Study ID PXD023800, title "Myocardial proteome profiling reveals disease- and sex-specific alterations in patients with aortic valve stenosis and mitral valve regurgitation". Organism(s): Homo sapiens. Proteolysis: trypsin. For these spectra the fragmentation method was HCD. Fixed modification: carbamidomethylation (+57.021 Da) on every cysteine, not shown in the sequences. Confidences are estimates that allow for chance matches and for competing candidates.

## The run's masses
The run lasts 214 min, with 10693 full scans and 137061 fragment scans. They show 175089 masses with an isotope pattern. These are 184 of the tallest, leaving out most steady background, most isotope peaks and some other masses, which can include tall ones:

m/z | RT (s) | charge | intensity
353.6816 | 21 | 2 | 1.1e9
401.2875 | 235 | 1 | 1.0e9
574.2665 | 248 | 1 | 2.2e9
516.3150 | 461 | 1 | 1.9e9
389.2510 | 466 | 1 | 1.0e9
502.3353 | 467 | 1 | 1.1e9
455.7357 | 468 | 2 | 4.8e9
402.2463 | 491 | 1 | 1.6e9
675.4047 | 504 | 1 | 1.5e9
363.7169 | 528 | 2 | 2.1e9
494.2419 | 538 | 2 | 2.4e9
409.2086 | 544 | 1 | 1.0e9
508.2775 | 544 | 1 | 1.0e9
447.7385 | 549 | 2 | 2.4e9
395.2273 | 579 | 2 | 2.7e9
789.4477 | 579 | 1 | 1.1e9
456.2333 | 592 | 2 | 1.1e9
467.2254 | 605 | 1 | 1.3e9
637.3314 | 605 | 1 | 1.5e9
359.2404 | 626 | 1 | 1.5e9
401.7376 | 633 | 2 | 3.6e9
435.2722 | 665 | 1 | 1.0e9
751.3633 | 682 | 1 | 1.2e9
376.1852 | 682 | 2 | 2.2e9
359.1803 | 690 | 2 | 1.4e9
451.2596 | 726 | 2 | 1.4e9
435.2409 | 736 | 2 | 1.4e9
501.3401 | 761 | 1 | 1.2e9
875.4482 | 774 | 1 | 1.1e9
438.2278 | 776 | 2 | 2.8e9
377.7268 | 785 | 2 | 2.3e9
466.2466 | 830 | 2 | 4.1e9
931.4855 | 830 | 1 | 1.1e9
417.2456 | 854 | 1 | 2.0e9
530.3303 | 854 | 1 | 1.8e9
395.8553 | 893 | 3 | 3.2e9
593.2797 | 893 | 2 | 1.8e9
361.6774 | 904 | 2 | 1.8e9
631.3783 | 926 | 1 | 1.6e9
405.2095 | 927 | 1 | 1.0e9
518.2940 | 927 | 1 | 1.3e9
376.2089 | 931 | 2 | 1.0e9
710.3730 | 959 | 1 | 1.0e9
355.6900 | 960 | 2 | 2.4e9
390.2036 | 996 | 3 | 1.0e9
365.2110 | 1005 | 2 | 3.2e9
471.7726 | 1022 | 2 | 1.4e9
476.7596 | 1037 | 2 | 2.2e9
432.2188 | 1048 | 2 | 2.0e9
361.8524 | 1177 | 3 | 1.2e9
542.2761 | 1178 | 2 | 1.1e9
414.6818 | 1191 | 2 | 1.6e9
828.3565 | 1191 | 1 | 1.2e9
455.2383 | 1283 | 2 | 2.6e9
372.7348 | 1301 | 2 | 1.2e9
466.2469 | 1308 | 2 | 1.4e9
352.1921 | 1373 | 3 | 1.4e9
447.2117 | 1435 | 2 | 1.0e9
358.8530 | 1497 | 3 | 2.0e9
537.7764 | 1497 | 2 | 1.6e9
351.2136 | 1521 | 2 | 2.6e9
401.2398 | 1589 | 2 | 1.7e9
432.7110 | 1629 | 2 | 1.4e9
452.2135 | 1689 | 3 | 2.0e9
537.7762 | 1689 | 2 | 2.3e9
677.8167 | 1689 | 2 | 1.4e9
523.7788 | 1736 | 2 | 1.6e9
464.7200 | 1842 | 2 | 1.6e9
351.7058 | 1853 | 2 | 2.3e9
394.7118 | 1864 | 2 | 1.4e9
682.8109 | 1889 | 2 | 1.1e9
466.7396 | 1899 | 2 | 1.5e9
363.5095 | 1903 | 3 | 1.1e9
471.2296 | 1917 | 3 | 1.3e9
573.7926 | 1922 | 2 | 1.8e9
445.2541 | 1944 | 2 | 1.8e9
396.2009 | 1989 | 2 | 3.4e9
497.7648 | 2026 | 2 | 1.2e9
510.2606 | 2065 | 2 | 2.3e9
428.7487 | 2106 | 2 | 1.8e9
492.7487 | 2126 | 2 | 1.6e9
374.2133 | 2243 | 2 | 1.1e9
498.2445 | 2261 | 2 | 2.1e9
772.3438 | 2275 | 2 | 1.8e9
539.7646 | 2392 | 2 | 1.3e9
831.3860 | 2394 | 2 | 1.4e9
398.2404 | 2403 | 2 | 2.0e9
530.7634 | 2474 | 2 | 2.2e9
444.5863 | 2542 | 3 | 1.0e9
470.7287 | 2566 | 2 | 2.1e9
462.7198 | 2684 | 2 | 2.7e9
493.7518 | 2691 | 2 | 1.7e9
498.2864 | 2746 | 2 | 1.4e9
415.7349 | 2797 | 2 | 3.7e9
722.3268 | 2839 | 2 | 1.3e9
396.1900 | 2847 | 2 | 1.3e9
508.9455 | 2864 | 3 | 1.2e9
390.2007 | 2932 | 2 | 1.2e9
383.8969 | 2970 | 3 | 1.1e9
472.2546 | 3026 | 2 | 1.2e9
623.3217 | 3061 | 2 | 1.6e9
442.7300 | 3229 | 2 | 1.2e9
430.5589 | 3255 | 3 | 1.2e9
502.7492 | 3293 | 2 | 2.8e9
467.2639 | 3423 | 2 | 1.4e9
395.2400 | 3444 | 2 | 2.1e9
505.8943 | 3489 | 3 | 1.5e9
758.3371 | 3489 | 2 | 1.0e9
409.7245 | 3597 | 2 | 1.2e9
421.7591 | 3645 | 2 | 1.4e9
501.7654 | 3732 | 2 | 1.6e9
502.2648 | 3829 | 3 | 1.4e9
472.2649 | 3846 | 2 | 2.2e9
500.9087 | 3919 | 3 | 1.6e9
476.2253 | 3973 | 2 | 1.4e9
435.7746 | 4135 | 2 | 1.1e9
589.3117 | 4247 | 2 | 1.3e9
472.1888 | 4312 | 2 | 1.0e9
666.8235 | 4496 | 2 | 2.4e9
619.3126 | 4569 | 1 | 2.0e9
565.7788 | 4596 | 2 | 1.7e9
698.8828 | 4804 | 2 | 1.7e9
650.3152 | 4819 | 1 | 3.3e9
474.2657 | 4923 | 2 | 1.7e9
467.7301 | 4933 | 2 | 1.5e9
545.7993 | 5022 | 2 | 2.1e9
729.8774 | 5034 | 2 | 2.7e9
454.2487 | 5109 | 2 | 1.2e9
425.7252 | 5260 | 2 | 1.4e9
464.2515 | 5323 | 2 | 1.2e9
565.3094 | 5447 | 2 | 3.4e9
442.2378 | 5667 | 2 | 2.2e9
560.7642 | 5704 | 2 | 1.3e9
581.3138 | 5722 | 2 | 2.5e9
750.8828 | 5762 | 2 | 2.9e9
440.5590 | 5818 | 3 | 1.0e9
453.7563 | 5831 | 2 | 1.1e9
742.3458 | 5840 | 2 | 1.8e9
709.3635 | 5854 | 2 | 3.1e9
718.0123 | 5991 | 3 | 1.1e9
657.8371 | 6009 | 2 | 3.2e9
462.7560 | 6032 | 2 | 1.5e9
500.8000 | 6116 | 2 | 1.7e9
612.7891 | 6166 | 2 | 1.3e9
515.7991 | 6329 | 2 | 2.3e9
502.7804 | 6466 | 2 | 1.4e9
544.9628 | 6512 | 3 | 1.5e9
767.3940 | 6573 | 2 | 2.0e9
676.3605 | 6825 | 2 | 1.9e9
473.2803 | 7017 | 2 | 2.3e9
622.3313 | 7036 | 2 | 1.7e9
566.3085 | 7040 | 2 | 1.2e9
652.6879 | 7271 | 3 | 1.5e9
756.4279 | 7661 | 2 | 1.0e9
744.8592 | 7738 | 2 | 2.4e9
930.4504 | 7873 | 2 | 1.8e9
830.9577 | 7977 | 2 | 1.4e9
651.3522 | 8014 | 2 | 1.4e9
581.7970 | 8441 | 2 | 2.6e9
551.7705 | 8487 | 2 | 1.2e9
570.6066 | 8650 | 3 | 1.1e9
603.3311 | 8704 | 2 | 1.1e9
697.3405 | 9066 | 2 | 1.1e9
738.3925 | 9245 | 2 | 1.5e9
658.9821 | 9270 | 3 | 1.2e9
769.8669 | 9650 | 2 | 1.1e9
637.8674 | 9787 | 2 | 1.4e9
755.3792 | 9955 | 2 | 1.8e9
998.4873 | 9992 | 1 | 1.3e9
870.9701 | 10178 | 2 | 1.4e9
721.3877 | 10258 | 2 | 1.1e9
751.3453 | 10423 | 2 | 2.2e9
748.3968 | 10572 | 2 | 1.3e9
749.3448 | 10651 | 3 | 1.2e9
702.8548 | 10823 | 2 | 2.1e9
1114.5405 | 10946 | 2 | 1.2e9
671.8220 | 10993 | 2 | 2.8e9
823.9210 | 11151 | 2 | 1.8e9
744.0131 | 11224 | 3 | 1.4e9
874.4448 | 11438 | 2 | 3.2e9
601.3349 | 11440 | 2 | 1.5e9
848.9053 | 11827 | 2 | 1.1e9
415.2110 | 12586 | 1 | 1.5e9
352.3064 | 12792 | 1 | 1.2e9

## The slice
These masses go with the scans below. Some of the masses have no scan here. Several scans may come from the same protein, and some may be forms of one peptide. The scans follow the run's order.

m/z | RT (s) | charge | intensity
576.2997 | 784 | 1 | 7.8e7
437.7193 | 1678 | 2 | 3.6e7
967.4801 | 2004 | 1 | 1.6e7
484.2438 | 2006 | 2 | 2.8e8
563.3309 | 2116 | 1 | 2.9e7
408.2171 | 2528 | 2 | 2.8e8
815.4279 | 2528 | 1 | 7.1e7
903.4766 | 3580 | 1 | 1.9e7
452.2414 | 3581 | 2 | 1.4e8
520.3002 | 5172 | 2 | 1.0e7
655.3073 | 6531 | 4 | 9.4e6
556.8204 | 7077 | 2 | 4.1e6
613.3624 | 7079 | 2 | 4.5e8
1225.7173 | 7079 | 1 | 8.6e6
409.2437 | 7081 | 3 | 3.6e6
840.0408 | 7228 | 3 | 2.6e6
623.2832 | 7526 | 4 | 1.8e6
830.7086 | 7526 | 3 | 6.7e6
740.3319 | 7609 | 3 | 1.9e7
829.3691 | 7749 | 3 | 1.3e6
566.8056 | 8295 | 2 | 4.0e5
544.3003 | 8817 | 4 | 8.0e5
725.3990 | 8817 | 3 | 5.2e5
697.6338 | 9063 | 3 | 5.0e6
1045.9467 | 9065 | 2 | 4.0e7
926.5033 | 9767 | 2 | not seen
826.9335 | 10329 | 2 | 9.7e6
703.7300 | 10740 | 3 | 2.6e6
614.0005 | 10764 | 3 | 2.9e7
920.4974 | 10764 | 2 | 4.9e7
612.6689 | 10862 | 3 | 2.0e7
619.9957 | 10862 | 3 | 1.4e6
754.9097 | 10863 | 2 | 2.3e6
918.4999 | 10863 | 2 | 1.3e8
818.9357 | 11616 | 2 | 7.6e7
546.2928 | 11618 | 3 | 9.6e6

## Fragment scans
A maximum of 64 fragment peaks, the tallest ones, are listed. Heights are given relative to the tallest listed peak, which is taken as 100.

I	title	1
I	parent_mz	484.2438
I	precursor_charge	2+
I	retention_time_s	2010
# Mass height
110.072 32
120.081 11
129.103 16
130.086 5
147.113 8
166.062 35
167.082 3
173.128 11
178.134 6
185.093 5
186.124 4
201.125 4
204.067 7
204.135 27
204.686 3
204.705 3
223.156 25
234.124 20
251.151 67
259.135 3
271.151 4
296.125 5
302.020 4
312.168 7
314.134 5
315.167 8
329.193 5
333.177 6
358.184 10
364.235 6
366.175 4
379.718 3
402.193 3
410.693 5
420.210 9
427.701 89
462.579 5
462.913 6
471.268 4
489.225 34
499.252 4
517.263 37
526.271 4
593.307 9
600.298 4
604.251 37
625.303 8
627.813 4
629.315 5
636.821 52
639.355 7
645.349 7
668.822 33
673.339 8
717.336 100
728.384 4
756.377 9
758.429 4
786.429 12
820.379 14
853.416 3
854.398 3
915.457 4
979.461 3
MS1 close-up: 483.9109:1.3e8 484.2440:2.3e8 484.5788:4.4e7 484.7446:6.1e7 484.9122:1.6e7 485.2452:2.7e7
Fragment matches: 717.336 y6, 427.701 y7++, 251.151 b2, 604.251 y5, 489.225 y4, 110.072 imm. H, 223.156 a2, 312.168 y3-NH3, 364.235 b3, 329.193 y3, 366.175 internal-HLD, 854.398 y7
Candidates, best first:
#1 IHLDCPGR [99%]
Protein: Myosin-binding protein C, cardiac-type (MYBPC3, Q14896)
Probable co-eluting peptide: ISNRPAFM[+15.9949]PSEGK (3+, m/z 483.91): 147.113 y1, 201.125 b2, 204.135 y2, 315.167 b3, 333.177 y3, 420.210 y4, 471.268 b4, 517.263 y5, 639.355 b6, 786.429 b7, 979.461 y9

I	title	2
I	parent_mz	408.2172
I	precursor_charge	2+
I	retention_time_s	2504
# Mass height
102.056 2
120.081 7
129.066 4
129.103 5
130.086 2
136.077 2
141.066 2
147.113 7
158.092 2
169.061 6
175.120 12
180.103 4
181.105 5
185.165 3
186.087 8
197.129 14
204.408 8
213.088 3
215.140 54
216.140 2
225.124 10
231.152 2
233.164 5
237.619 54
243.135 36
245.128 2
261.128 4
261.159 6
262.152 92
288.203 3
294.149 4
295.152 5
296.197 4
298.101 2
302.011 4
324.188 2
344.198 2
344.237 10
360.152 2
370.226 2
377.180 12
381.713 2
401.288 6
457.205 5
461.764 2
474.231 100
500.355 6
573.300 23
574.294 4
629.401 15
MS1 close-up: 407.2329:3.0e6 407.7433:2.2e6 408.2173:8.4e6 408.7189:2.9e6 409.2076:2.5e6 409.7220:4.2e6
Fragment matches: 474.231 y4, 262.152 y2, 237.619 y4++, 215.140 a2, 243.135 b2, 573.300 y5, 197.129 internal-VP, 377.180 y3, 175.120 y1, 225.124 b2-H2O, 457.205 y4-NH3, 213.088 internal-PD, 102.056 a1, 245.128 y2-NH3, 360.152 y3-NH3, 158.092 y1-NH3
Candidates, best first:
#1 ELVPDSR [99%]
Protein: Myosin-binding protein C, cardiac-type (MYBPC3, Q14896)

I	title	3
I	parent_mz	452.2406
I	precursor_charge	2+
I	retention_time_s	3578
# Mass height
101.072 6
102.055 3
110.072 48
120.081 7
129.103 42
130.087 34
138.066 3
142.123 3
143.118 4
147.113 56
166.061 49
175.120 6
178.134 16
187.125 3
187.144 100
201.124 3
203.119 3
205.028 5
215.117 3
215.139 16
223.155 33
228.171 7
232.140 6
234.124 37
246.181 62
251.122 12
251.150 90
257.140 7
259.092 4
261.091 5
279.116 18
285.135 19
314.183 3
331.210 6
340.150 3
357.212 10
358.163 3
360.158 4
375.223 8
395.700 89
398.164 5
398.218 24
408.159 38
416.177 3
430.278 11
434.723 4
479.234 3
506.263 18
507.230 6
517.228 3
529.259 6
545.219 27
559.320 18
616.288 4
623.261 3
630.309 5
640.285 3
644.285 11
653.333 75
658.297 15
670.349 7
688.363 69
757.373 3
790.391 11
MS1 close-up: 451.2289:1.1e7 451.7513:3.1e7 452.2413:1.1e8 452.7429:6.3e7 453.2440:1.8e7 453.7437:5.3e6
Fragment matches: 251.150 b2, 395.700 y6++, 653.333 y5, 246.181 y2, 147.113 y1, 110.072 imm. H, 129.103 y1-H2O, 408.159 internal-FME, 130.087 y1-NH3, 223.155 a2, 545.219 internal-HFME, 398.218 b3, 285.135 internal-HF, 279.116 internal-FM, 506.263 y4, 658.297 b5, 251.122 internal-FM-CO, 790.391 y6, 357.212 y3-H2O, 375.223 y3, 120.081 imm. F, 228.171 y2-H2O, 257.140 internal-HF-CO, 507.230 internal-FMEV, 529.259 b4, 261.091 internal-ME, 630.309 a5, 360.158 internal-MEV, 416.177 internal-HFM, 640.285 b5-H2O, 757.373 b6, 102.055 imm. E
Candidates, best first:
#1 LHFMEVK [99%]
Protein: Myosin-binding protein C, cardiac-type (MYBPC3, Q14896)
Probable co-eluting peptide: TIEEVVGR (2+, m/z 451.75): 175.120 y1, 215.139 b2, 232.140 y2, 331.210 y3, 430.278 y4, 559.320 y5, 688.363 y6

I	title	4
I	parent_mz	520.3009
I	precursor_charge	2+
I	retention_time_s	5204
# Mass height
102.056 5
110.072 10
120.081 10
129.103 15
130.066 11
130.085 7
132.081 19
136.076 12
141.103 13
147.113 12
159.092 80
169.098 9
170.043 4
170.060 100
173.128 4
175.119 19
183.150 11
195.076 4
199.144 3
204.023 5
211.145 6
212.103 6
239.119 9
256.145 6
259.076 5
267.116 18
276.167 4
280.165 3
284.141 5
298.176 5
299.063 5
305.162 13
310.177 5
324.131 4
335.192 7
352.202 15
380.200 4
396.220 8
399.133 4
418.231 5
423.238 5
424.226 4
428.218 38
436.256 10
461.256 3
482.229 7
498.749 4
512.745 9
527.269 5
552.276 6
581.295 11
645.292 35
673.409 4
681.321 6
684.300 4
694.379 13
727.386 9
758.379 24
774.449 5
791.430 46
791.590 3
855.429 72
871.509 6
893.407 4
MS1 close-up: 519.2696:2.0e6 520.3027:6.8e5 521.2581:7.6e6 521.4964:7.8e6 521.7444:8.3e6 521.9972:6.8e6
Fragment matches: 159.092 imm. W, 129.103 y1-H2O, 141.103 a2, 147.113 y1, 436.256 y7++, 169.098 b2, 130.085 y1-NH3, 871.509 y7, 774.449 y6, 673.409 y5, 461.256 y3
Candidates, best first:
#1 PAPTVIWQK [55%]
Protein: Myosin-binding protein C, cardiac-type (MYBPC3, Q14896), if the peptide is right

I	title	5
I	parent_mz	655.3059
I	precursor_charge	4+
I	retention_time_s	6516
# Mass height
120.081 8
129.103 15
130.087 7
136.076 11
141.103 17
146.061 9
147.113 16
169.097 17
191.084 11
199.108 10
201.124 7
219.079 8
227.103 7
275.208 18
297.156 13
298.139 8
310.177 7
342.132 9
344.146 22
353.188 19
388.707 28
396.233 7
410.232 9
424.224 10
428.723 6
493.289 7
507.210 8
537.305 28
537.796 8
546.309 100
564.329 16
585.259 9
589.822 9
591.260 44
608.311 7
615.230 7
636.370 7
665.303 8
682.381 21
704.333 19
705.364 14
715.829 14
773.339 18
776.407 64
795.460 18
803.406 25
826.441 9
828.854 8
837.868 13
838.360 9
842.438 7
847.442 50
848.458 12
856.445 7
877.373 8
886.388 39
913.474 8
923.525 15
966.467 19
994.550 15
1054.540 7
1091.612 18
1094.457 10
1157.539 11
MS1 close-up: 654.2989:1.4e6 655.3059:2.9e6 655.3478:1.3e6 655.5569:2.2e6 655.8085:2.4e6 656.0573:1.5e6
Fragment matches: 546.309 b6-H2O, 776.407 b8, 847.442 b9, 591.260 y15+++, 886.388 y15++, 388.707 b8++, 537.305 y4, 773.339 y13++, 275.208 y2, 141.103 a2, 169.097 b2, 564.329 b6, 147.113 y1, 129.103 y1-H2O, 715.829 y12++, 837.868 y14++, 1157.539 y9, 199.108 internal-PE-CO, 424.224 b9++, 342.132 internal-PED, 826.441 y6, 665.303 y11++, 120.081 imm. F, 828.854 y14-H2O++, 298.139 internal-APE, 877.373 y15-H2O++, 636.370 y5, 493.289 b5, 130.087 y1-NH3, 310.177 y5-NH3++, 227.103 internal-PE, 396.233 b4, 615.230 internal-PEDTGD
Candidates, best first:
#1 APARPAPDAPEDTGDSDEW[+3.9949]VFDKK [90%]
Protein: Myosin-binding protein C, cardiac-type (MYBPC3, Q14896)

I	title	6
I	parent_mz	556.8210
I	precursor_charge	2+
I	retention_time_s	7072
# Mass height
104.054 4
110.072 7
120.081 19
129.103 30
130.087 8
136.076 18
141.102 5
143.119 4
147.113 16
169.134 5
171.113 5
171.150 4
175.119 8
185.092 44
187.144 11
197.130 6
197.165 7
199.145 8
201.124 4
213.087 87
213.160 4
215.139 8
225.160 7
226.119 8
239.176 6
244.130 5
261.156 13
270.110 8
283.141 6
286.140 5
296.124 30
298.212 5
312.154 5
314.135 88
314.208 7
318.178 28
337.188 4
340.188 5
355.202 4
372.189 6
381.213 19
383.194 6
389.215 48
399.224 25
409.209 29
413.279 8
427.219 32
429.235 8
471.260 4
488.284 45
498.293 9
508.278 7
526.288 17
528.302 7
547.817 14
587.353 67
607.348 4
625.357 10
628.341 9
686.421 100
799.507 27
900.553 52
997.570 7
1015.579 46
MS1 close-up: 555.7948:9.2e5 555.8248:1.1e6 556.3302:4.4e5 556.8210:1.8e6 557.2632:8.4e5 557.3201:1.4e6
Fragment matches: 686.421 y7, 314.135 b3, 213.087 b2, 587.353 y6, 900.553 y9, 389.215 y4, 1015.579 y10, 488.284 y5, 185.092 a2, 427.219 b4, 296.124 b3-H2O, 129.103 y1-H2O, 409.209 b4-H2O, 318.178 y3, 799.507 y8, 399.224 a4, 526.288 b5, 147.113 y1, 547.817 prec-H2O++, 261.156 y2, 187.144 internal-TI-CO, 625.357 b6, 498.293 a5, 215.139 internal-TI, 429.235 internal-DTIV, 199.145 internal-VV, 413.279 internal-TIVV, 130.087 y1-NH3, 997.570 y10-H2O, 508.278 b5-H2O, 314.208 internal-TIV, 197.130 internal-TI-H2O, 372.189 y4-NH3, 298.212 internal-VVV, 244.130 y2-NH3, 286.140 a3, 171.113 internal-VA, 607.348 b6-H2O, 171.150 internal-VV-CO, 471.260 y5-NH3, 213.160 internal-IV, 143.119 internal-VA-CO
Candidates, best first:
#1 PDTIVVVAGNK [99%]
Protein: Myosin-binding protein C, cardiac-type (MYBPC3, Q14896)

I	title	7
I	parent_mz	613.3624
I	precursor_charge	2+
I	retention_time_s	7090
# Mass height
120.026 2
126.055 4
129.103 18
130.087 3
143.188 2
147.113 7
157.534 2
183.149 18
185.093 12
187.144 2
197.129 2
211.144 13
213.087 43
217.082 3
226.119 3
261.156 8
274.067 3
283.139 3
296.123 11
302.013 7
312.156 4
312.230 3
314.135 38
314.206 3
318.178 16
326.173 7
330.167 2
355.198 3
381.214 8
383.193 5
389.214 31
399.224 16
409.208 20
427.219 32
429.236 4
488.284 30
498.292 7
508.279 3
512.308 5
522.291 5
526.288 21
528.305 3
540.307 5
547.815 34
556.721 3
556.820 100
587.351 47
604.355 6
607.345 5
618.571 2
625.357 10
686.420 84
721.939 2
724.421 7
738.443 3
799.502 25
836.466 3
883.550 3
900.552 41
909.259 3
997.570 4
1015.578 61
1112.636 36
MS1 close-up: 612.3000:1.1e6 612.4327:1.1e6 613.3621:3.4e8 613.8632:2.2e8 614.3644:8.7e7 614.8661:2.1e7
Relative to scan 6, the neutral mass is about 113.08 Da heavier. The two peak together, so the shorter may have broken off the longer in the ion source. Recurring here: scan 6's y3, y4, y5, y6, y7, y8, y9 and y10. Moved by the same mass: that scan's b2 to 326.173 (b3 here), b3 to 427.219 (b4 here), b4 to 540.307 (b5 here), b6 to 738.443 (b7 here).
Fragment matches: 556.820 y11++, 686.420 y7, 1015.578 y10, 587.351 y6, 213.087 internal-PD, 900.552 y9, 314.135 internal-PDT, 1112.636 y11, 547.815 y11-H2O++, 427.219 b4, 389.214 y4, 488.284 y5, 799.502 y8, 526.288 internal-PDTIV, 409.208 b4-H2O, 183.149 a2, 129.103 y1-H2O, 399.224 a4, 318.178 y3, 211.144 b2, 185.093 internal-PD-CO, 296.123 internal-PDT-H2O, 625.357 internal-PDTIVV, 261.156 y2, 147.113 y1, 326.173 b3, 604.355 prec-H2O++, 512.308 a5, 540.307 b5, 522.291 b5-H2O, 429.236 internal-DTIV, 997.570 y10-H2O, 312.156 internal-DTI-H2O, 217.082 internal-DT, 312.230 internal-IVV, 738.443 b7, 130.087 y1-NH3, 314.206 internal-TIV, 330.167 internal-DTI
Candidates, best first:
#1 IPDTIVVVAGNK [99%]
Protein: Myosin-binding protein C, cardiac-type (MYBPC3, Q14896)

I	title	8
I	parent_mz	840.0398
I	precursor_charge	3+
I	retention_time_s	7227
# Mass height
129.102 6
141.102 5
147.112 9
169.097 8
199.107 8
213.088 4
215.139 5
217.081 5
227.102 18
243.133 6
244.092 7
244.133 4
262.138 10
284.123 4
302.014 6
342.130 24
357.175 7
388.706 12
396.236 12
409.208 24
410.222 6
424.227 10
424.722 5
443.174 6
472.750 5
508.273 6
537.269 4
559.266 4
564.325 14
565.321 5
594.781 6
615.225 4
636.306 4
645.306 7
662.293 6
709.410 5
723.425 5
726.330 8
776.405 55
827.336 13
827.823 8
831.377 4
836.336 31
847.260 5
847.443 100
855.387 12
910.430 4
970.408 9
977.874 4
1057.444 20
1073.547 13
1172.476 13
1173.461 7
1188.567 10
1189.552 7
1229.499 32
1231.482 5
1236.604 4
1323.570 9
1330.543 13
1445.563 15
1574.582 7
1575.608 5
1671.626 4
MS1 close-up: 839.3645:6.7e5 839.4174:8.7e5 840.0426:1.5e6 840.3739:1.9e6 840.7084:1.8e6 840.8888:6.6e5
Against scan 5, the neutral mass is about 100.10 Da lighter. Shared peaks include that scan's b2, b4, b6, b8, b8++, b9, b9++ and y1. Shifted by that mass, divided by the ion's charge: scan 5's y9 to 1057.444 (y8 here), y15++ to 836.336 (y14++ here).
Fragment matches: 847.443 b9, 776.405 b8, 1229.499 y10, 836.336 y14++, 409.208 y3, 342.130 internal-PED, 1057.444 y8, 227.102 internal-PE, 1445.563 y12, 564.325 b6, 827.336 y14-H2O++, 1330.543 y11, 1073.547 b11, 1172.476 y9, 388.706 b8++, 396.236 b4, 855.387 y6, 1188.567 b12, 262.138 y2, 424.227 b9++, 147.112 y1, 970.408 y7, 199.107 internal-PE-CO, 169.097 b2, 827.823 y14-NH3++, 645.306 b13++, 508.273 y4, 594.781 b12++, 129.102 y1-H2O, 443.174 internal-PEDT, 141.102 a2, 472.750 b10++, 217.081 internal-DT, 284.123 internal-APD, 615.225 internal-PEDTGD, 636.306 b13-H2O++, 537.269 b11++, 244.133 y2-H2O, 213.088 internal-PD
Candidates, best first:
#1 APARPAPDAPEDTGDSDEW[+31.9898]VFDK [85%]
Protein: Myosin-binding protein C, cardiac-type (MYBPC3, Q14896)

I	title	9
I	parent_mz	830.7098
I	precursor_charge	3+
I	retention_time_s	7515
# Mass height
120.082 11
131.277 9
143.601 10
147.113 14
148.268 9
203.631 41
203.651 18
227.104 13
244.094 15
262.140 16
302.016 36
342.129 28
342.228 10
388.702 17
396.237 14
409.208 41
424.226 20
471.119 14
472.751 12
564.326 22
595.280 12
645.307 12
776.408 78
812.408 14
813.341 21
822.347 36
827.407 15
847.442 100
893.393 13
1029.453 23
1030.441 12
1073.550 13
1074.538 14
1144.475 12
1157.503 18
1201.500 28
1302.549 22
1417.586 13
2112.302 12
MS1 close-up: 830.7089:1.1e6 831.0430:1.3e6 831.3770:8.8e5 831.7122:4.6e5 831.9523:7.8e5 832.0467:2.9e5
Relative to scan 5, the neutral mass is about 128.09 Da lighter. Recurring here: that scan's b4, b6, b8, b8++, b9, b9++ and y1. Moved by the same mass, divided by the ion's charge: scan 5's y4 to 409.208 (y3 here), y9 to 1029.453 (y8 here), y15++ to 822.347 (y14++ here).
Fragment matches: 847.442 b9, 776.408 b8, 409.208 y3, 822.347 y14++, 1201.500 y10, 342.129 internal-PED, 1029.453 y8, 564.326 b6, 1302.549 y11, 813.341 y14-H2O++, 424.226 b9++, 388.702 b8++, 262.140 y2, 147.113 y1, 396.237 b4, 1417.586 y12, 1073.550 b11, 227.104 internal-PE, 1144.475 y9, 472.751 b10++, 645.307 b13++, 120.082 imm. F
Candidates, best first:
#1 APARPAPDAPEDTGDSDEW[+3.9949]VFDK [85%]
Protein: Myosin-binding protein C, cardiac-type (MYBPC3, Q14896)

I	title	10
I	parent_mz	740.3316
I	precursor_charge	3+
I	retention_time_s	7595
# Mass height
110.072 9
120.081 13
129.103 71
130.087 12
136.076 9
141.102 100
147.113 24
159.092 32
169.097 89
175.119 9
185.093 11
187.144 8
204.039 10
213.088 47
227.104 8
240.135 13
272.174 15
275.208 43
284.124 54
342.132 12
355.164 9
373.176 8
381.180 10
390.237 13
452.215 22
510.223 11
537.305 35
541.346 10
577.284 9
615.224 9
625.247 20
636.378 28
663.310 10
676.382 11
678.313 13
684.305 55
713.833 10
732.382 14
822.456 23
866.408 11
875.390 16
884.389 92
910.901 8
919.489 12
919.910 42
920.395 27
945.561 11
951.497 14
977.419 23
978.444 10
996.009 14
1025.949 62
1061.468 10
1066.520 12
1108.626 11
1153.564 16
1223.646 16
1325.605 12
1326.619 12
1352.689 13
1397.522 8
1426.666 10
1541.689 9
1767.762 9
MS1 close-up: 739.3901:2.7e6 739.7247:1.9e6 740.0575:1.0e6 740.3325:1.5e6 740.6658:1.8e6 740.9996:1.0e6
Against scan 5, this peptide measures about 399.22 Da lighter. Recurring here: that scan's y1, y2, y4 and y5.
Fragment matches: 141.102 a2, 884.389 y15++, 169.097 b2, 129.103 y1-H2O, 1025.949 y18++, 684.305 y18+++, 284.124 internal-APD, 213.088 internal-PD, 275.208 y2, 919.910 y16++, 537.305 y4, 159.092 imm. W, 636.378 y5, 147.113 y1, 822.456 y6, 977.419 y17++, 452.215 b5, 625.247 internal-PDAPED, 875.390 y15-H2O++, 1153.564 y9, 951.497 y7, 120.081 imm. F, 390.237 y3, 678.313 b7, 1066.520 y8, 1326.619 y11 13C, 1325.605 y11, 342.132 internal-PED, 130.087 y1-NH3, 185.093 internal-PD-CO, 510.223 internal-PDAPE, 713.833 y12++, 381.180 b4, 663.310 y11++, 1426.666 y12, 1061.468 y19++, 615.224 internal-PEDTGD, 355.164 internal-APDA, 1541.689 y13, 1767.762 y15, 577.284 y9++, 1397.522 b14, 227.104 internal-PE, 910.901 y16-H2O++
Candidates, best first:
#1 PAPDAPEDTGDSDEWVFDKK [99%]
Protein: Myosin-binding protein C, cardiac-type (MYBPC3, Q14896)

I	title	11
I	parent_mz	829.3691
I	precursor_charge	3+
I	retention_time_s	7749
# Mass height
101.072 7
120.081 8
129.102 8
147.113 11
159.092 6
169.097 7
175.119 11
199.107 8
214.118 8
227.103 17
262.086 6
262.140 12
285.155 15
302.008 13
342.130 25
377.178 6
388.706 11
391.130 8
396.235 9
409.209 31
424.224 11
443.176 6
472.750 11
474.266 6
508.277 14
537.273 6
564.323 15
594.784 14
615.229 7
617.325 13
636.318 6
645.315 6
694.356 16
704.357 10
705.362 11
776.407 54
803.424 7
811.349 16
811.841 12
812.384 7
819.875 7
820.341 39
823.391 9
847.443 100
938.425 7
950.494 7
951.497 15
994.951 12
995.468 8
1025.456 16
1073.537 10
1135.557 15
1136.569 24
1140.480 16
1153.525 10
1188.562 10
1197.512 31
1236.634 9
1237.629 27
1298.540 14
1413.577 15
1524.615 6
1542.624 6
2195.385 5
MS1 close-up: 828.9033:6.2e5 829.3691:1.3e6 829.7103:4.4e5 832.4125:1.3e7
Against scan 9, this peptide measures about 4.02 Da lighter. The peaks in common include that scan's b9, b9++, b10++, b11, b13++, y1, y2 and y3. Shifted by that mass, divided by the ion's charge: scan 9's y11 to 1298.540, y12 to 1413.577, y14++ to 820.341.
Fragment matches: 847.443 b9, 776.407 b8, 820.341 y14++, 1197.512 y10, 409.209 y3, 342.130 internal-PED, 227.103 internal-PE, 1140.480 y9, 694.356 y5, 1025.456 y8, 1413.577 y12, 564.323 b6, 594.784 b12++, 508.277 y4, 1298.540 y11, 262.140 y2, 424.224 b9++, 147.113 y1, 472.750 b10++, 388.706 b8++, 1188.562 b12, 1073.537 b11, 396.235 b4, 823.391 y6, 120.081 imm. F, 129.102 y1-H2O, 199.107 internal-PE-CO, 938.425 y7, 169.097 b2, 615.229 internal-PEDTGD, 443.176 internal-PEDT, 1524.615 y13-H2O, 1542.624 y13, 159.092 imm. W, 645.315 b13++, 537.273 b11++
Candidates, best first:
#1 APARPAPDAPEDTGDSDEWVFDK [90%]
Protein: Myosin-binding protein C, cardiac-type (MYBPC3, Q14896)

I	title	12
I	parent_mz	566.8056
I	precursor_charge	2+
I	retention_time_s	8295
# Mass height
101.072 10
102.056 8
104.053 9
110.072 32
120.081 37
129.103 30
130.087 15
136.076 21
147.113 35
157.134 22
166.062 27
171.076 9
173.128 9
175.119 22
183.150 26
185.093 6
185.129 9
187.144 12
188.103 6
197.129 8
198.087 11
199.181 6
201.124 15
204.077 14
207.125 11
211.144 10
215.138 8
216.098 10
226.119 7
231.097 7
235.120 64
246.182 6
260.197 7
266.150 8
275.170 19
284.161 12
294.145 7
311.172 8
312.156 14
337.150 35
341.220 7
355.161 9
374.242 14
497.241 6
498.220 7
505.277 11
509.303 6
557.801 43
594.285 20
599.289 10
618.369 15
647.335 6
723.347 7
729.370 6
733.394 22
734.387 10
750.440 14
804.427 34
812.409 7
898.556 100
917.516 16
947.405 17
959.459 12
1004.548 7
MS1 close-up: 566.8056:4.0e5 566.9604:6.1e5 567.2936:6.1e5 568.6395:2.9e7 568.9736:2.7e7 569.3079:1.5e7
Fragment matches: 557.801 prec-H2O++, 147.113 y1, 804.427 y8, 129.103 y1-H2O, 733.394 y7, 275.170 y3, 917.516 y9, 130.087 y1-NH3, 201.124 y2-NH3, 618.369 y6, 374.242 y4, 312.156 b3-NH3, 505.277 y5, 198.087 b2-H2O, 101.072 a1, 216.098 b2, 104.053 imm. M, 311.172 b3-H2O, 1004.548 y10, 498.220 b5-NH3, 497.241 b5-H2O, 188.103 a2
Candidates, best first:
#1 QSIADLMVGAK [99%]
Protein: Myosin-binding protein C, cardiac-type (MYBPC3, Q14896)

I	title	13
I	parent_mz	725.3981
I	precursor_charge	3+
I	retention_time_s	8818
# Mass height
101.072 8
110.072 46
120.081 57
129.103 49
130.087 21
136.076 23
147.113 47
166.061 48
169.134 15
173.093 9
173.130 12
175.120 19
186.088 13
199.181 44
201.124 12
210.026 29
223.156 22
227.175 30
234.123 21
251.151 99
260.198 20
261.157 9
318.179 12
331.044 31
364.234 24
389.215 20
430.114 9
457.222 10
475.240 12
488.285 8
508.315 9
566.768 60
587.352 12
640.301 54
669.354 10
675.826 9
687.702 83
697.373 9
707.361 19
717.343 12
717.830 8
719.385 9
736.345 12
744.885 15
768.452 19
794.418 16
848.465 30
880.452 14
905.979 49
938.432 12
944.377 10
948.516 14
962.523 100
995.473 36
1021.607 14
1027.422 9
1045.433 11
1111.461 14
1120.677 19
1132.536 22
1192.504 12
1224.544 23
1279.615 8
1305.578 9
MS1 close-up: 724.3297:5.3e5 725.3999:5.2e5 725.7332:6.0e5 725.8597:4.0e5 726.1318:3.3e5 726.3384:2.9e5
Against scan 7, the neutral mass is about 948.46 Da heavier. Shared peaks include scan 7's y1, y2, y3, y4, y5 and y6.
Fragment matches: 962.523 y18++, 251.151 b2, 687.702 y19+++, 129.103 y1-H2O, 905.979 y17++, 147.113 y1, 110.072 imm. H, 848.465 y16++, 364.234 b3, 223.156 a2, 130.087 y1-NH3, 389.215 y4, 768.452 y15++, 794.418 b14++, 744.885 b13++, 948.516 b18-H2O++, 475.240 b8++, 318.179 y3, 587.352 y6, 736.345 b6, 261.157 y2, 488.285 y5
Candidates, best first:
#1 IHLDCPGRIPDTIVVVAGNK [99%]
Protein: Myosin-binding protein C, cardiac-type (MYBPC3, Q14896)

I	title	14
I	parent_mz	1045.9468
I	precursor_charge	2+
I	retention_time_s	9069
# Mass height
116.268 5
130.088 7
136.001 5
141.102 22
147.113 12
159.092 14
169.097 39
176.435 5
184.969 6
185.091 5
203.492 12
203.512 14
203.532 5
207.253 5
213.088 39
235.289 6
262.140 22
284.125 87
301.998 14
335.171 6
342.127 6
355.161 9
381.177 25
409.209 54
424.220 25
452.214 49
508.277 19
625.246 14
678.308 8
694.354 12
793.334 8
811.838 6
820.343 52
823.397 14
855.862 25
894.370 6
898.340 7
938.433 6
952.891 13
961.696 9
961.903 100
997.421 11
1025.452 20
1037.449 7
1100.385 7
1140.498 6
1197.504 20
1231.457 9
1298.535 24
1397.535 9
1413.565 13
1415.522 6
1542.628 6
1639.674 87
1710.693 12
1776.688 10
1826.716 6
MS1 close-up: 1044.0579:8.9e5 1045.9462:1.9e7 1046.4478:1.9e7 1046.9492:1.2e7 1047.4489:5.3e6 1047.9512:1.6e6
Compared with scan 10, this peptide measures about 128.09 Da lighter. The peaks in common include that scan's b2, b4, b5, b7, b14 and y1. Shifted by that mass: that scan's y3 to 262.140 (y2 here), y4 to 409.209 (y3 here), y5 to 508.277 (y4 here), y6 to 694.354 (y5 here), y7 to 823.397 (y6 here).
Fragment matches: 961.903 y17++, 1639.674 y14, 284.125 internal-APD, 409.209 y3, 820.343 y14++, 452.214 b5, 213.088 internal-PD, 169.097 b2, 424.220 a5, 381.177 b4, 855.862 y15++, 141.102 a2, 262.140 y2, 1197.504 y10, 1025.452 y8, 508.277 y4, 625.246 internal-PDAPED, 159.092 imm. W, 823.397 y6, 952.891 y17-H2O++, 1413.565 y12, 1710.693 y15, 694.354 y5, 147.113 y1, 997.421 y18++, 355.161 internal-APDA, 1397.535 b14, 793.334 b8, 678.308 b7, 130.088 y1-NH3, 1542.628 y13, 1140.498 y9, 938.433 y7, 811.838 y14-NH3++, 342.127 internal-PED, 185.091 internal-PD-CO
Candidates, best first:
#1 PAPDAPEDTGDSDEWVFDK [99%]
Protein: Myosin-binding protein C, cardiac-type (MYBPC3, Q14896)

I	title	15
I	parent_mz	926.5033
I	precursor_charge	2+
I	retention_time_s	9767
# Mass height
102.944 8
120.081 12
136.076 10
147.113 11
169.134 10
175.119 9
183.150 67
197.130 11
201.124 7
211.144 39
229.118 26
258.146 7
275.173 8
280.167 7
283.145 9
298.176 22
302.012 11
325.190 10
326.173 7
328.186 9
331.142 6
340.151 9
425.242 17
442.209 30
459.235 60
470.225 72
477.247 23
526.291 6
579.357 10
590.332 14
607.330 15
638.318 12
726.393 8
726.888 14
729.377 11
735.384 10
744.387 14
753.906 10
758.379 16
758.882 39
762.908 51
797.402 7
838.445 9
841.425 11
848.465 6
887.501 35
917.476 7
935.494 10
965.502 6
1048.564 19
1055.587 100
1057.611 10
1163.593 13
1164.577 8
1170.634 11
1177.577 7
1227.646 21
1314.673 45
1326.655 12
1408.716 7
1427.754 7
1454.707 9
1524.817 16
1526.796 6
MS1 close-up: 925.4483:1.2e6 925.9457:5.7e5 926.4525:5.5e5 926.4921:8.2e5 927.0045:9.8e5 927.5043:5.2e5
Fragment matches: 1055.587 y9, 470.225 internal-PISGD, 459.235 y3-H2O, 762.908 y14++, 1314.673 y12, 887.501 y7, 229.118 b2, 477.247 y3, 298.176 internal-PIS, 1227.646 y11, 425.242 b4, 1524.817 y14, 590.332 y4, 1163.593 b12, 1170.634 y10, 147.113 y1, 753.906 y14-H2O++, 328.186 b3, 275.173 y2, 1427.754 y13, 258.146 y2-NH3, 201.124 a2, 280.167 internal-PIS-H2O, 797.402 b8, 965.502 b10
Candidates, best first:
#1 LDVPISGDPAPTVIW[+15.9949]QK [90%]
Protein: Myosin-binding protein C, cardiac-type (MYBPC3, Q14896)

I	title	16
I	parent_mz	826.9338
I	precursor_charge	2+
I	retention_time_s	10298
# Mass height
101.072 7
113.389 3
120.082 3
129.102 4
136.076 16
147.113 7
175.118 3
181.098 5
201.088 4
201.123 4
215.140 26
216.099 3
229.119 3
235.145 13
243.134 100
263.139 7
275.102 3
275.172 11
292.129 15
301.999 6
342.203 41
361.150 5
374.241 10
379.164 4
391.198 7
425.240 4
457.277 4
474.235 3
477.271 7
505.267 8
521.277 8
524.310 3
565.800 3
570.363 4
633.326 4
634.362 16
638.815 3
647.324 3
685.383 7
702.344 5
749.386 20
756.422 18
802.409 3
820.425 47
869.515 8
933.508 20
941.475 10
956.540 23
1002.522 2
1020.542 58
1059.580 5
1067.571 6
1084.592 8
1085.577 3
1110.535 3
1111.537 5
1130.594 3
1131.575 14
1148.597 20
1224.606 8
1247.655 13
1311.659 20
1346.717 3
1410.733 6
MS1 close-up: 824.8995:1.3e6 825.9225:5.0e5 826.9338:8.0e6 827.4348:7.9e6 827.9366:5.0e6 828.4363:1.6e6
Relative to scan 12, the neutral mass is about 520.26 Da heavier. The peaks in common include scan 12's y1, y3 and y4.
Fragment matches: 243.134 b2, 1020.542 y10, 820.425 y8, 342.203 b3, 215.140 a2, 956.540 y10-CH4SO, 933.508 y9, 749.386 y7, 1148.597 y11, 1311.659 y12, 756.422 y8-CH4SO, 136.076 imm. Y, 634.362 y6, 292.129 internal-YQ, 1131.575 y11-NH3, 235.145 internal-VY-CO, 275.172 y3, 374.241 y4, 505.267 b4, 521.277 y5, 869.515 y9-CH4SO, 263.139 internal-VY, 391.198 internal-VYQ, 101.072 imm. Q, 147.113 y1, 477.271 a4, 1410.733 y13, 702.344 b6-H2O, 361.150 internal-YQS-H2O, 570.363 y6-CH4SO, 129.102 y1-H2O, 457.277 y5-CH4SO, 379.164 internal-YQS, 633.326 b5, 201.123 y2-NH3, 216.099 internal-QS, 565.800 y11-H2O++, 229.119 internal-EV, 1130.594 y11-H2O, 802.409 y8-H2O, 647.324 y12-H2O++, 1002.522 y10-H2O
Candidates, best first:
#1 LEVYQSIADLM[+15.9949]VGAK [99%]
Protein: Myosin-binding protein C, cardiac-type (MYBPC3, Q14896)

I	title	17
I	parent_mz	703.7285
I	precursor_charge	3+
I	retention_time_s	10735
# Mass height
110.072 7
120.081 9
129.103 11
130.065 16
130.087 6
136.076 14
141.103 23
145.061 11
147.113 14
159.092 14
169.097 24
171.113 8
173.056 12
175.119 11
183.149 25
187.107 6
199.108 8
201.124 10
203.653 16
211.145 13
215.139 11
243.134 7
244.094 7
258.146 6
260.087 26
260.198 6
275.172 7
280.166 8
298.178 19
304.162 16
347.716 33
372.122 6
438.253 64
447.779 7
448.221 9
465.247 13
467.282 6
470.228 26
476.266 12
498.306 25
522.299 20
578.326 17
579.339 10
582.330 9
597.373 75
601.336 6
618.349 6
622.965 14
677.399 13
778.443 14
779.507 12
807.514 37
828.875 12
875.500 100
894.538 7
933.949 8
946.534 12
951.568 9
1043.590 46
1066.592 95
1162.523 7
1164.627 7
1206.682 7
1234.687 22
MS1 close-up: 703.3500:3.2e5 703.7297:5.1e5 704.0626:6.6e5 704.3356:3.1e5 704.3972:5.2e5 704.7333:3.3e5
Fragment matches: 875.500 y7, 1066.592 b10, 597.373 b5, 438.253 y7++, 1043.590 y9, 807.514 b7, 347.716 b6++, 470.228 internal-PISGD, 260.087 internal-SGD, 183.149 internal-PI-CO, 498.306 b4, 169.097 internal-PA, 141.103 internal-PA-CO, 1234.687 b12, 522.299 y9++, 298.178 internal-PIS, 578.326 y4, 147.113 y1, 778.443 y6, 159.092 imm. W, 465.247 y3, 211.145 internal-PI, 677.399 y5, 173.056 internal-GD, 946.534 y8, 145.061 internal-SG, 129.103 y1-H2O, 201.124 internal-IS, 448.221 y3-NH3, 582.330 b11++, 951.568 b9, 199.108 internal-PT, 280.166 internal-PIS-H2O, 171.113 internal-PT-CO, 1206.682 a12, 275.172 y2, 894.538 b8, 447.779 b8++, 130.087 y1-NH3, 467.282 b9-H2O++, 258.146 y2-NH3, 601.336 internal-PTVIW[+3.9949]
Candidates, best first:
#1 LRLDVPISGDPAPTVIW[+3.9949]QK [90%]
Protein: Myosin-binding protein C, cardiac-type (MYBPC3, Q14896)

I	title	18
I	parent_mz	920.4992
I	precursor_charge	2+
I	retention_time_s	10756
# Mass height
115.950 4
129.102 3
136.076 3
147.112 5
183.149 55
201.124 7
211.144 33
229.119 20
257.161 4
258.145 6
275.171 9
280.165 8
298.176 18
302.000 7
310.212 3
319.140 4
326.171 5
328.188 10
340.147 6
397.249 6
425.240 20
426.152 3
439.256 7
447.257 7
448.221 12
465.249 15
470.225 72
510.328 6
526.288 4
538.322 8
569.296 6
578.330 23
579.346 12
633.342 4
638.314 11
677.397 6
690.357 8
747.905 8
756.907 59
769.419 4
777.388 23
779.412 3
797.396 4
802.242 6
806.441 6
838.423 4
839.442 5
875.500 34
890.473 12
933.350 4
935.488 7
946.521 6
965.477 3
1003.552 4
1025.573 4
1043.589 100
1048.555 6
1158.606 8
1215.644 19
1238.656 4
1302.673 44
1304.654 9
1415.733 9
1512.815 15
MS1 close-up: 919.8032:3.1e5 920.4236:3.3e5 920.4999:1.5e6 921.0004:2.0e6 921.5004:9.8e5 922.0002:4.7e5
Compared with scan 17, this peptide measures about 269.18 Da lighter. The peaks in common include that scan's y1, y2, y3, y4, y5, y7, y8 and y9. Moved by the same mass: that scan's b4 to 229.119 (b2 here), b5 to 328.188 (b3 here), b7 to 538.322 (b5 here), b10 to 797.396 (b8 here).
Fragment matches: 1043.589 y9, 470.225 internal-PISGD, 756.907 y14++, 183.149 internal-PI-CO, 1302.673 y12, 875.500 y7, 211.144 internal-PI, 578.330 y4, 229.119 b2, 425.240 b4, 1215.644 y11, 298.176 internal-PIS, 1512.815 y14, 465.249 y3, 448.221 y3-NH3, 328.188 b3, 1415.733 y13, 275.171 y2, 538.322 b5, 1158.606 y10, 747.905 y14-H2O++, 280.165 internal-PIS-H2O, 201.124 a2, 677.397 y5, 258.145 y2-NH3, 806.441 y15++, 510.328 a5, 946.521 y8, 147.112 y1, 319.140 internal-W[+3.9949]Q, 797.396 b8, 257.161 y2-H2O, 1025.573 y9-H2O, 129.102 y1-H2O, 310.212 internal-VPI
Candidates, best first:
#1 LDVPISGDPAPTVIW[+3.9949]QK [90%]
Protein: Myosin-binding protein C, cardiac-type (MYBPC3, Q14896)

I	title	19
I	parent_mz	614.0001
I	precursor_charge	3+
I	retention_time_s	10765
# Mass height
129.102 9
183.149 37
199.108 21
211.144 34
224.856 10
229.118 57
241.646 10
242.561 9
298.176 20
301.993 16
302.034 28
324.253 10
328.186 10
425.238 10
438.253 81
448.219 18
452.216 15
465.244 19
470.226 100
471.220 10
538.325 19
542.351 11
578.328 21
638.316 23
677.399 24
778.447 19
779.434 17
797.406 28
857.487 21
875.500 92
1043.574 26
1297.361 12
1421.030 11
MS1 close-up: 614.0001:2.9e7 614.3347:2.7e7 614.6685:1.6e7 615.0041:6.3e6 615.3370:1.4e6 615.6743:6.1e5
Same neutral mass as scan 18, in a different charge state and at about the same time. Recurring here: that scan's b4, b5, b8, y3, y4, y5, y7 and y9.
Fragment matches: 470.226 internal-PISGD, 875.500 y7, 438.253 y7++, 229.118 b2, 183.149 internal-PI-CO, 211.144 internal-PI, 797.406 b8, 1043.574 y9, 677.399 y5, 578.328 y4, 199.108 internal-PT, 857.487 y7-H2O, 298.176 internal-PIS, 778.447 y6, 465.244 y3, 538.325 b5, 448.219 y3-NH3, 425.238 b4, 328.186 b3, 129.102 y1-H2O
Candidates, best first:
#1 LDVPISGDPAPTVIW[+3.9949]QK [90%]
Protein: Myosin-binding protein C, cardiac-type (MYBPC3, Q14896)

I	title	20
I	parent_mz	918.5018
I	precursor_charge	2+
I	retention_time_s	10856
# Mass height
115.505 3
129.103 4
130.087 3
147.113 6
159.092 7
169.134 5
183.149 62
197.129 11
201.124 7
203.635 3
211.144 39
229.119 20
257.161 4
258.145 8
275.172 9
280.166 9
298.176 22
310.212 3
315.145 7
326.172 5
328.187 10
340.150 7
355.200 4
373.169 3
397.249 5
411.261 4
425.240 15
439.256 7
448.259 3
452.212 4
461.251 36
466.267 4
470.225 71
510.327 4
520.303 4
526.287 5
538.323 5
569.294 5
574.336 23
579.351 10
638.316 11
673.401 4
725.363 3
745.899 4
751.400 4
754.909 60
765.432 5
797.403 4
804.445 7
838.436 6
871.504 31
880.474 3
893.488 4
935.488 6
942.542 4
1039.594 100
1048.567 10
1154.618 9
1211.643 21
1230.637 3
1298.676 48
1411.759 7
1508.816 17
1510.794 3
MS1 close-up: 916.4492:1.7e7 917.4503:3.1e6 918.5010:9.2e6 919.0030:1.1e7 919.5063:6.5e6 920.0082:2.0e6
Compared with scan 19, this peptide measures about 3.99 Da lighter. The peaks in common include scan 19's b2, b3, b4, b5 and b8. Shifted by that mass: scan 19's y3 to 461.251, y4 to 574.336, y5 to 673.401, y7 to 871.504, y9 to 1039.594.
Fragment matches: 1039.594 y9, 470.225 internal-PISGD, 183.149 internal-PI-CO, 754.909 y14++, 1298.676 y12, 211.144 internal-PI, 461.251 y3, 871.504 y7, 574.336 y4, 298.176 internal-PIS, 1211.643 y11, 229.119 b2, 1508.816 y14, 425.240 b4, 197.129 internal-VP, 328.187 b3, 579.351 internal-PAPTVI, 275.172 y2, 1154.618 y10, 280.166 internal-PIS-H2O, 258.145 y2-NH3, 201.124 a2, 1411.759 y13, 159.092 imm. W, 804.445 y15++, 315.145 internal-WQ, 147.113 y1, 538.323 b5, 169.134 internal-VP-CO, 466.267 internal-PAPTV, 673.401 y5, 257.161 y2-H2O, 355.200 internal-PISG, 745.899 y14-H2O++, 411.261 internal-PTVI, 797.403 b8, 942.542 y8, 510.327 a5, 520.303 y9++, 129.103 y1-H2O, 130.087 y1-NH3, 310.212 internal-VPI
Candidates, best first:
#1 LDVPISGDPAPTVIWQK [99%]
Protein: Myosin-binding protein C, cardiac-type (MYBPC3, Q14896)

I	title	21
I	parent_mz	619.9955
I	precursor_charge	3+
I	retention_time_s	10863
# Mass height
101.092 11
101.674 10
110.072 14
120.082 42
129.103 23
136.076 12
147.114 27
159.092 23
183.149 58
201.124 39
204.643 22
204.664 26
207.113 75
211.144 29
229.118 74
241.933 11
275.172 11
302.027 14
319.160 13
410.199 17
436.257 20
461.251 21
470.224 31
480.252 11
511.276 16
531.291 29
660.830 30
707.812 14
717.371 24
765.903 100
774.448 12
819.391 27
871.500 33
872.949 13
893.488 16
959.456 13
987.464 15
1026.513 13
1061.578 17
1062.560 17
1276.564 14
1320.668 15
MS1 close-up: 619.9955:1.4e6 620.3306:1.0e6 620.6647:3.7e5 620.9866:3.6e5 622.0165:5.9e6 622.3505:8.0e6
Relative to scan 20, the neutral mass is about 21.98 Da heavier. Shared peaks include that scan's b2, y1, y2, y3 and y7. Shifted by that mass, divided by the ion's charge: scan 20's b8 to 819.391, y12 to 1320.668, y14++ to 765.903.
Fragment matches: 765.903 y14++, 229.118 b2, 183.149 internal-PI-CO, 201.124 a2, 871.500 y7, 660.830 y12++, 211.144 internal-PI, 819.391 b8, 147.114 y1, 717.371 y13++, 129.103 y1-H2O, 159.092 imm. W, 461.251 y3, 436.257 y7++, 987.464 b10, 1320.668 y12, 872.949 y16++, 774.448 y6, 275.172 y2
Candidates, best first:
#1 LDVPISGDPAPTVIWQK and a sodium ion in place of a proton (+21.982 Da), position not fixed by the fragments [90%]
Protein: Myosin-binding protein C, cardiac-type (MYBPC3, Q14896)

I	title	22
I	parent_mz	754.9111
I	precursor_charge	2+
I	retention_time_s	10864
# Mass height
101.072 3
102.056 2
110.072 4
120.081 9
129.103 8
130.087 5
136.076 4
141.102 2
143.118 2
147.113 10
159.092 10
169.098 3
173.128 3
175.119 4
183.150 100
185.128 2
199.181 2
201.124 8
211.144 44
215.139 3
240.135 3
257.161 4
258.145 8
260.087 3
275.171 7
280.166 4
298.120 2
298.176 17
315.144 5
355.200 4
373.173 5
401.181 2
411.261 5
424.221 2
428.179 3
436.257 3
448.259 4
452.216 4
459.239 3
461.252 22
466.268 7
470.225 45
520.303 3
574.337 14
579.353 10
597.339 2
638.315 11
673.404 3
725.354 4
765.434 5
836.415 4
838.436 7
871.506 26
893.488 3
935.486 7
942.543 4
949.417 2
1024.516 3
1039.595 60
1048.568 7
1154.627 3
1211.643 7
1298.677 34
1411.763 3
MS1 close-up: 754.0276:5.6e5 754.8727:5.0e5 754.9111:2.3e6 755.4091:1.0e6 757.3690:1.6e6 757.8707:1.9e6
Compared with scan 20, the neutral mass is about 327.18 Da lighter. The two peak together, so the shorter may have broken off the longer in the ion source. The peaks in common include that scan's y7, y8, y9, y9++, y10, y11, y12 and y13. Moved by the same mass: that scan's b5 to 211.144 (b2 here), b8 to 470.225 (b5 here).
Fragment matches: 183.150 a2, 1039.595 y9, 470.225 b5, 211.144 b2, 1298.677 y12, 871.506 y7, 461.252 y3, 298.176 b3, 574.337 y4, 638.315 b7, 159.092 imm. W, 147.113 y1, 579.353 internal-PAPTVI, 258.145 y2-NH3, 129.103 y1-H2O, 201.124 internal-IS, 1048.568 b11, 935.486 b10, 275.171 y2, 1211.643 y11, 466.268 internal-PAPTV, 130.087 y1-NH3, 373.173 internal-ISGD, 315.144 internal-WQ, 411.261 internal-PTVI, 257.161 y2-H2O, 355.200 b4, 942.543 y8, 452.216 b5-H2O, 280.166 b3-H2O, 836.415 b9, 1154.627 y10, 169.098 internal-PA, 520.303 y9++, 673.404 y5, 173.128 internal-IS-CO, 436.257 y7++, 1411.763 y13, 260.087 internal-SGD, 101.072 imm. Q, 597.339 internal-PTVIW, 141.102 internal-PA-CO
Candidates, best first:
#1 PISGDPAPTVIWQK [99%]
Protein: Myosin-binding protein C, cardiac-type (MYBPC3, Q14896)

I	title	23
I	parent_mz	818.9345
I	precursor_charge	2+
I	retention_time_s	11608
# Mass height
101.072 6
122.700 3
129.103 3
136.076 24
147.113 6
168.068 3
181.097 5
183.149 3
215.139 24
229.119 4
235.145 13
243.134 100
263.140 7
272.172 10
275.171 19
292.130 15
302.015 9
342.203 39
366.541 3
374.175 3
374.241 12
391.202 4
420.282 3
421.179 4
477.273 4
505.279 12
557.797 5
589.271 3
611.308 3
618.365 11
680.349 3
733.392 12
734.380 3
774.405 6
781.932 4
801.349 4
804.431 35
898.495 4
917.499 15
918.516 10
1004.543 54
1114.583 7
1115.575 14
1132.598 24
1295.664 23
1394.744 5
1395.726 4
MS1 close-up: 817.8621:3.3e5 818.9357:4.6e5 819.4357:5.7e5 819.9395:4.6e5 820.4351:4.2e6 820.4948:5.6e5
Compared with scan 16, the neutral mass is about 16.00 Da lighter. Recurring here: scan 16's b2, b3, y1, y3 and y4. Shifted by that mass: scan 16's y5 to 505.279, y6 to 618.365, y7 to 733.392, y8 to 804.431, y10 to 1004.543.
Fragment matches: 243.134 b2, 1004.543 y10, 342.203 b3, 804.431 y8, 136.076 imm. Y, 215.139 a2, 1132.598 b10, 1295.664 y12, 275.171 y3, 292.130 internal-YQ, 1115.575 b10-NH3, 235.145 internal-VY-CO, 374.241 y4, 505.279 y5, 733.392 y7, 618.365 y6, 1114.583 b10-H2O, 263.140 internal-VY, 147.113 y1, 101.072 imm. Q, 557.797 y11-H2O++, 1394.744 y13, 229.119 internal-EV, 129.103 y1-H2O
Candidates, best first:
#1 LEVYQSIADLMVGAK [99%]
Protein: Myosin-binding protein C, cardiac-type (MYBPC3, Q14896)

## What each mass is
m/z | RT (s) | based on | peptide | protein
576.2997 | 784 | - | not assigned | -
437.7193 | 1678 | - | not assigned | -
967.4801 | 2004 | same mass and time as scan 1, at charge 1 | IHLDCPGR | MYBPC3
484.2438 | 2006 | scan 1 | IHLDCPGR | MYBPC3
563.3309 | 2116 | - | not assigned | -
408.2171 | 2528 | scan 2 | ELVPDSR | MYBPC3
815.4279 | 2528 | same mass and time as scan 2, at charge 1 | ELVPDSR | MYBPC3
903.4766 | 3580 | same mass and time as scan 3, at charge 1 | LHFMEVK | MYBPC3
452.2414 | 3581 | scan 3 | LHFMEVK | MYBPC3
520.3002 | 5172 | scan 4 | PAPTVIWQK (uncertain) | MYBPC3, if the peptide is right
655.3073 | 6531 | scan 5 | APARPAPDAPEDTGDSDEW[+3.9949]VFDKK | MYBPC3
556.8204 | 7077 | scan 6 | PDTIVVVAGNK | MYBPC3
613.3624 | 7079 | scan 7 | IPDTIVVVAGNK | MYBPC3
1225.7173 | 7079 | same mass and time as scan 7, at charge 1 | IPDTIVVVAGNK | MYBPC3
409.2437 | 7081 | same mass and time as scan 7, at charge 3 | IPDTIVVVAGNK | MYBPC3
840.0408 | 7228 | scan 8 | APARPAPDAPEDTGDSDEW[+31.9898]VFDK | MYBPC3
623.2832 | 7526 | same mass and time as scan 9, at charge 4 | APARPAPDAPEDTGDSDEW[+3.9949]VFDK | MYBPC3
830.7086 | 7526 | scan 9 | APARPAPDAPEDTGDSDEW[+3.9949]VFDK | MYBPC3
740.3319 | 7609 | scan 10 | PAPDAPEDTGDSDEWVFDKK | MYBPC3
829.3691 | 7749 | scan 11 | APARPAPDAPEDTGDSDEWVFDK | MYBPC3
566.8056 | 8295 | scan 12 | QSIADLMVGAK | MYBPC3
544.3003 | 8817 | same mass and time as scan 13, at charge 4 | IHLDCPGRIPDTIVVVAGNK | MYBPC3
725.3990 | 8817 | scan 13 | IHLDCPGRIPDTIVVVAGNK | MYBPC3
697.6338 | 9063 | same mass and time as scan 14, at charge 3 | PAPDAPEDTGDSDEWVFDK | MYBPC3
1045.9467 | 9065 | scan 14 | PAPDAPEDTGDSDEWVFDK | MYBPC3
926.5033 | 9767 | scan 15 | LDVPISGDPAPTVIW[+15.9949]QK | MYBPC3
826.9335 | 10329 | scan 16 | LEVYQSIADLM[+15.9949]VGAK | MYBPC3
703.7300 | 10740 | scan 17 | LRLDVPISGDPAPTVIW[+3.9949]QK | MYBPC3
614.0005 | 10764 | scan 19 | LDVPISGDPAPTVIW[+3.9949]QK | MYBPC3
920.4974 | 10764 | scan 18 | LDVPISGDPAPTVIW[+3.9949]QK | MYBPC3
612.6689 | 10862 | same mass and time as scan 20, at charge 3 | LDVPISGDPAPTVIWQK | MYBPC3
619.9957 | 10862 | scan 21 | LDVPISGDPAPTVIWQK and a sodium ion in place of a proton (+21.982 Da), position not fixed by the fragments | MYBPC3
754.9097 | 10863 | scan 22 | PISGDPAPTVIWQK | MYBPC3
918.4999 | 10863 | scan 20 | LDVPISGDPAPTVIWQK | MYBPC3
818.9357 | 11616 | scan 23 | LEVYQSIADLMVGAK | MYBPC3
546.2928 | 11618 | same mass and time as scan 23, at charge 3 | LEVYQSIADLMVGAK | MYBPC3

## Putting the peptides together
- Scans 1, 2, 3, 5, 6, 7, 8, 9, 10, 11, 12, 13, 14, 15, 16, 17, 18, 19, 20, 21, 22 and 23: 15 peptides of Myosin-binding protein C, cardiac-type (MYBPC3, Q14896). These scans cover residues 545-559, 583-589, 629-635, 647-685 and 693-716 of its 1274 residues. Scan 4 may belong here too.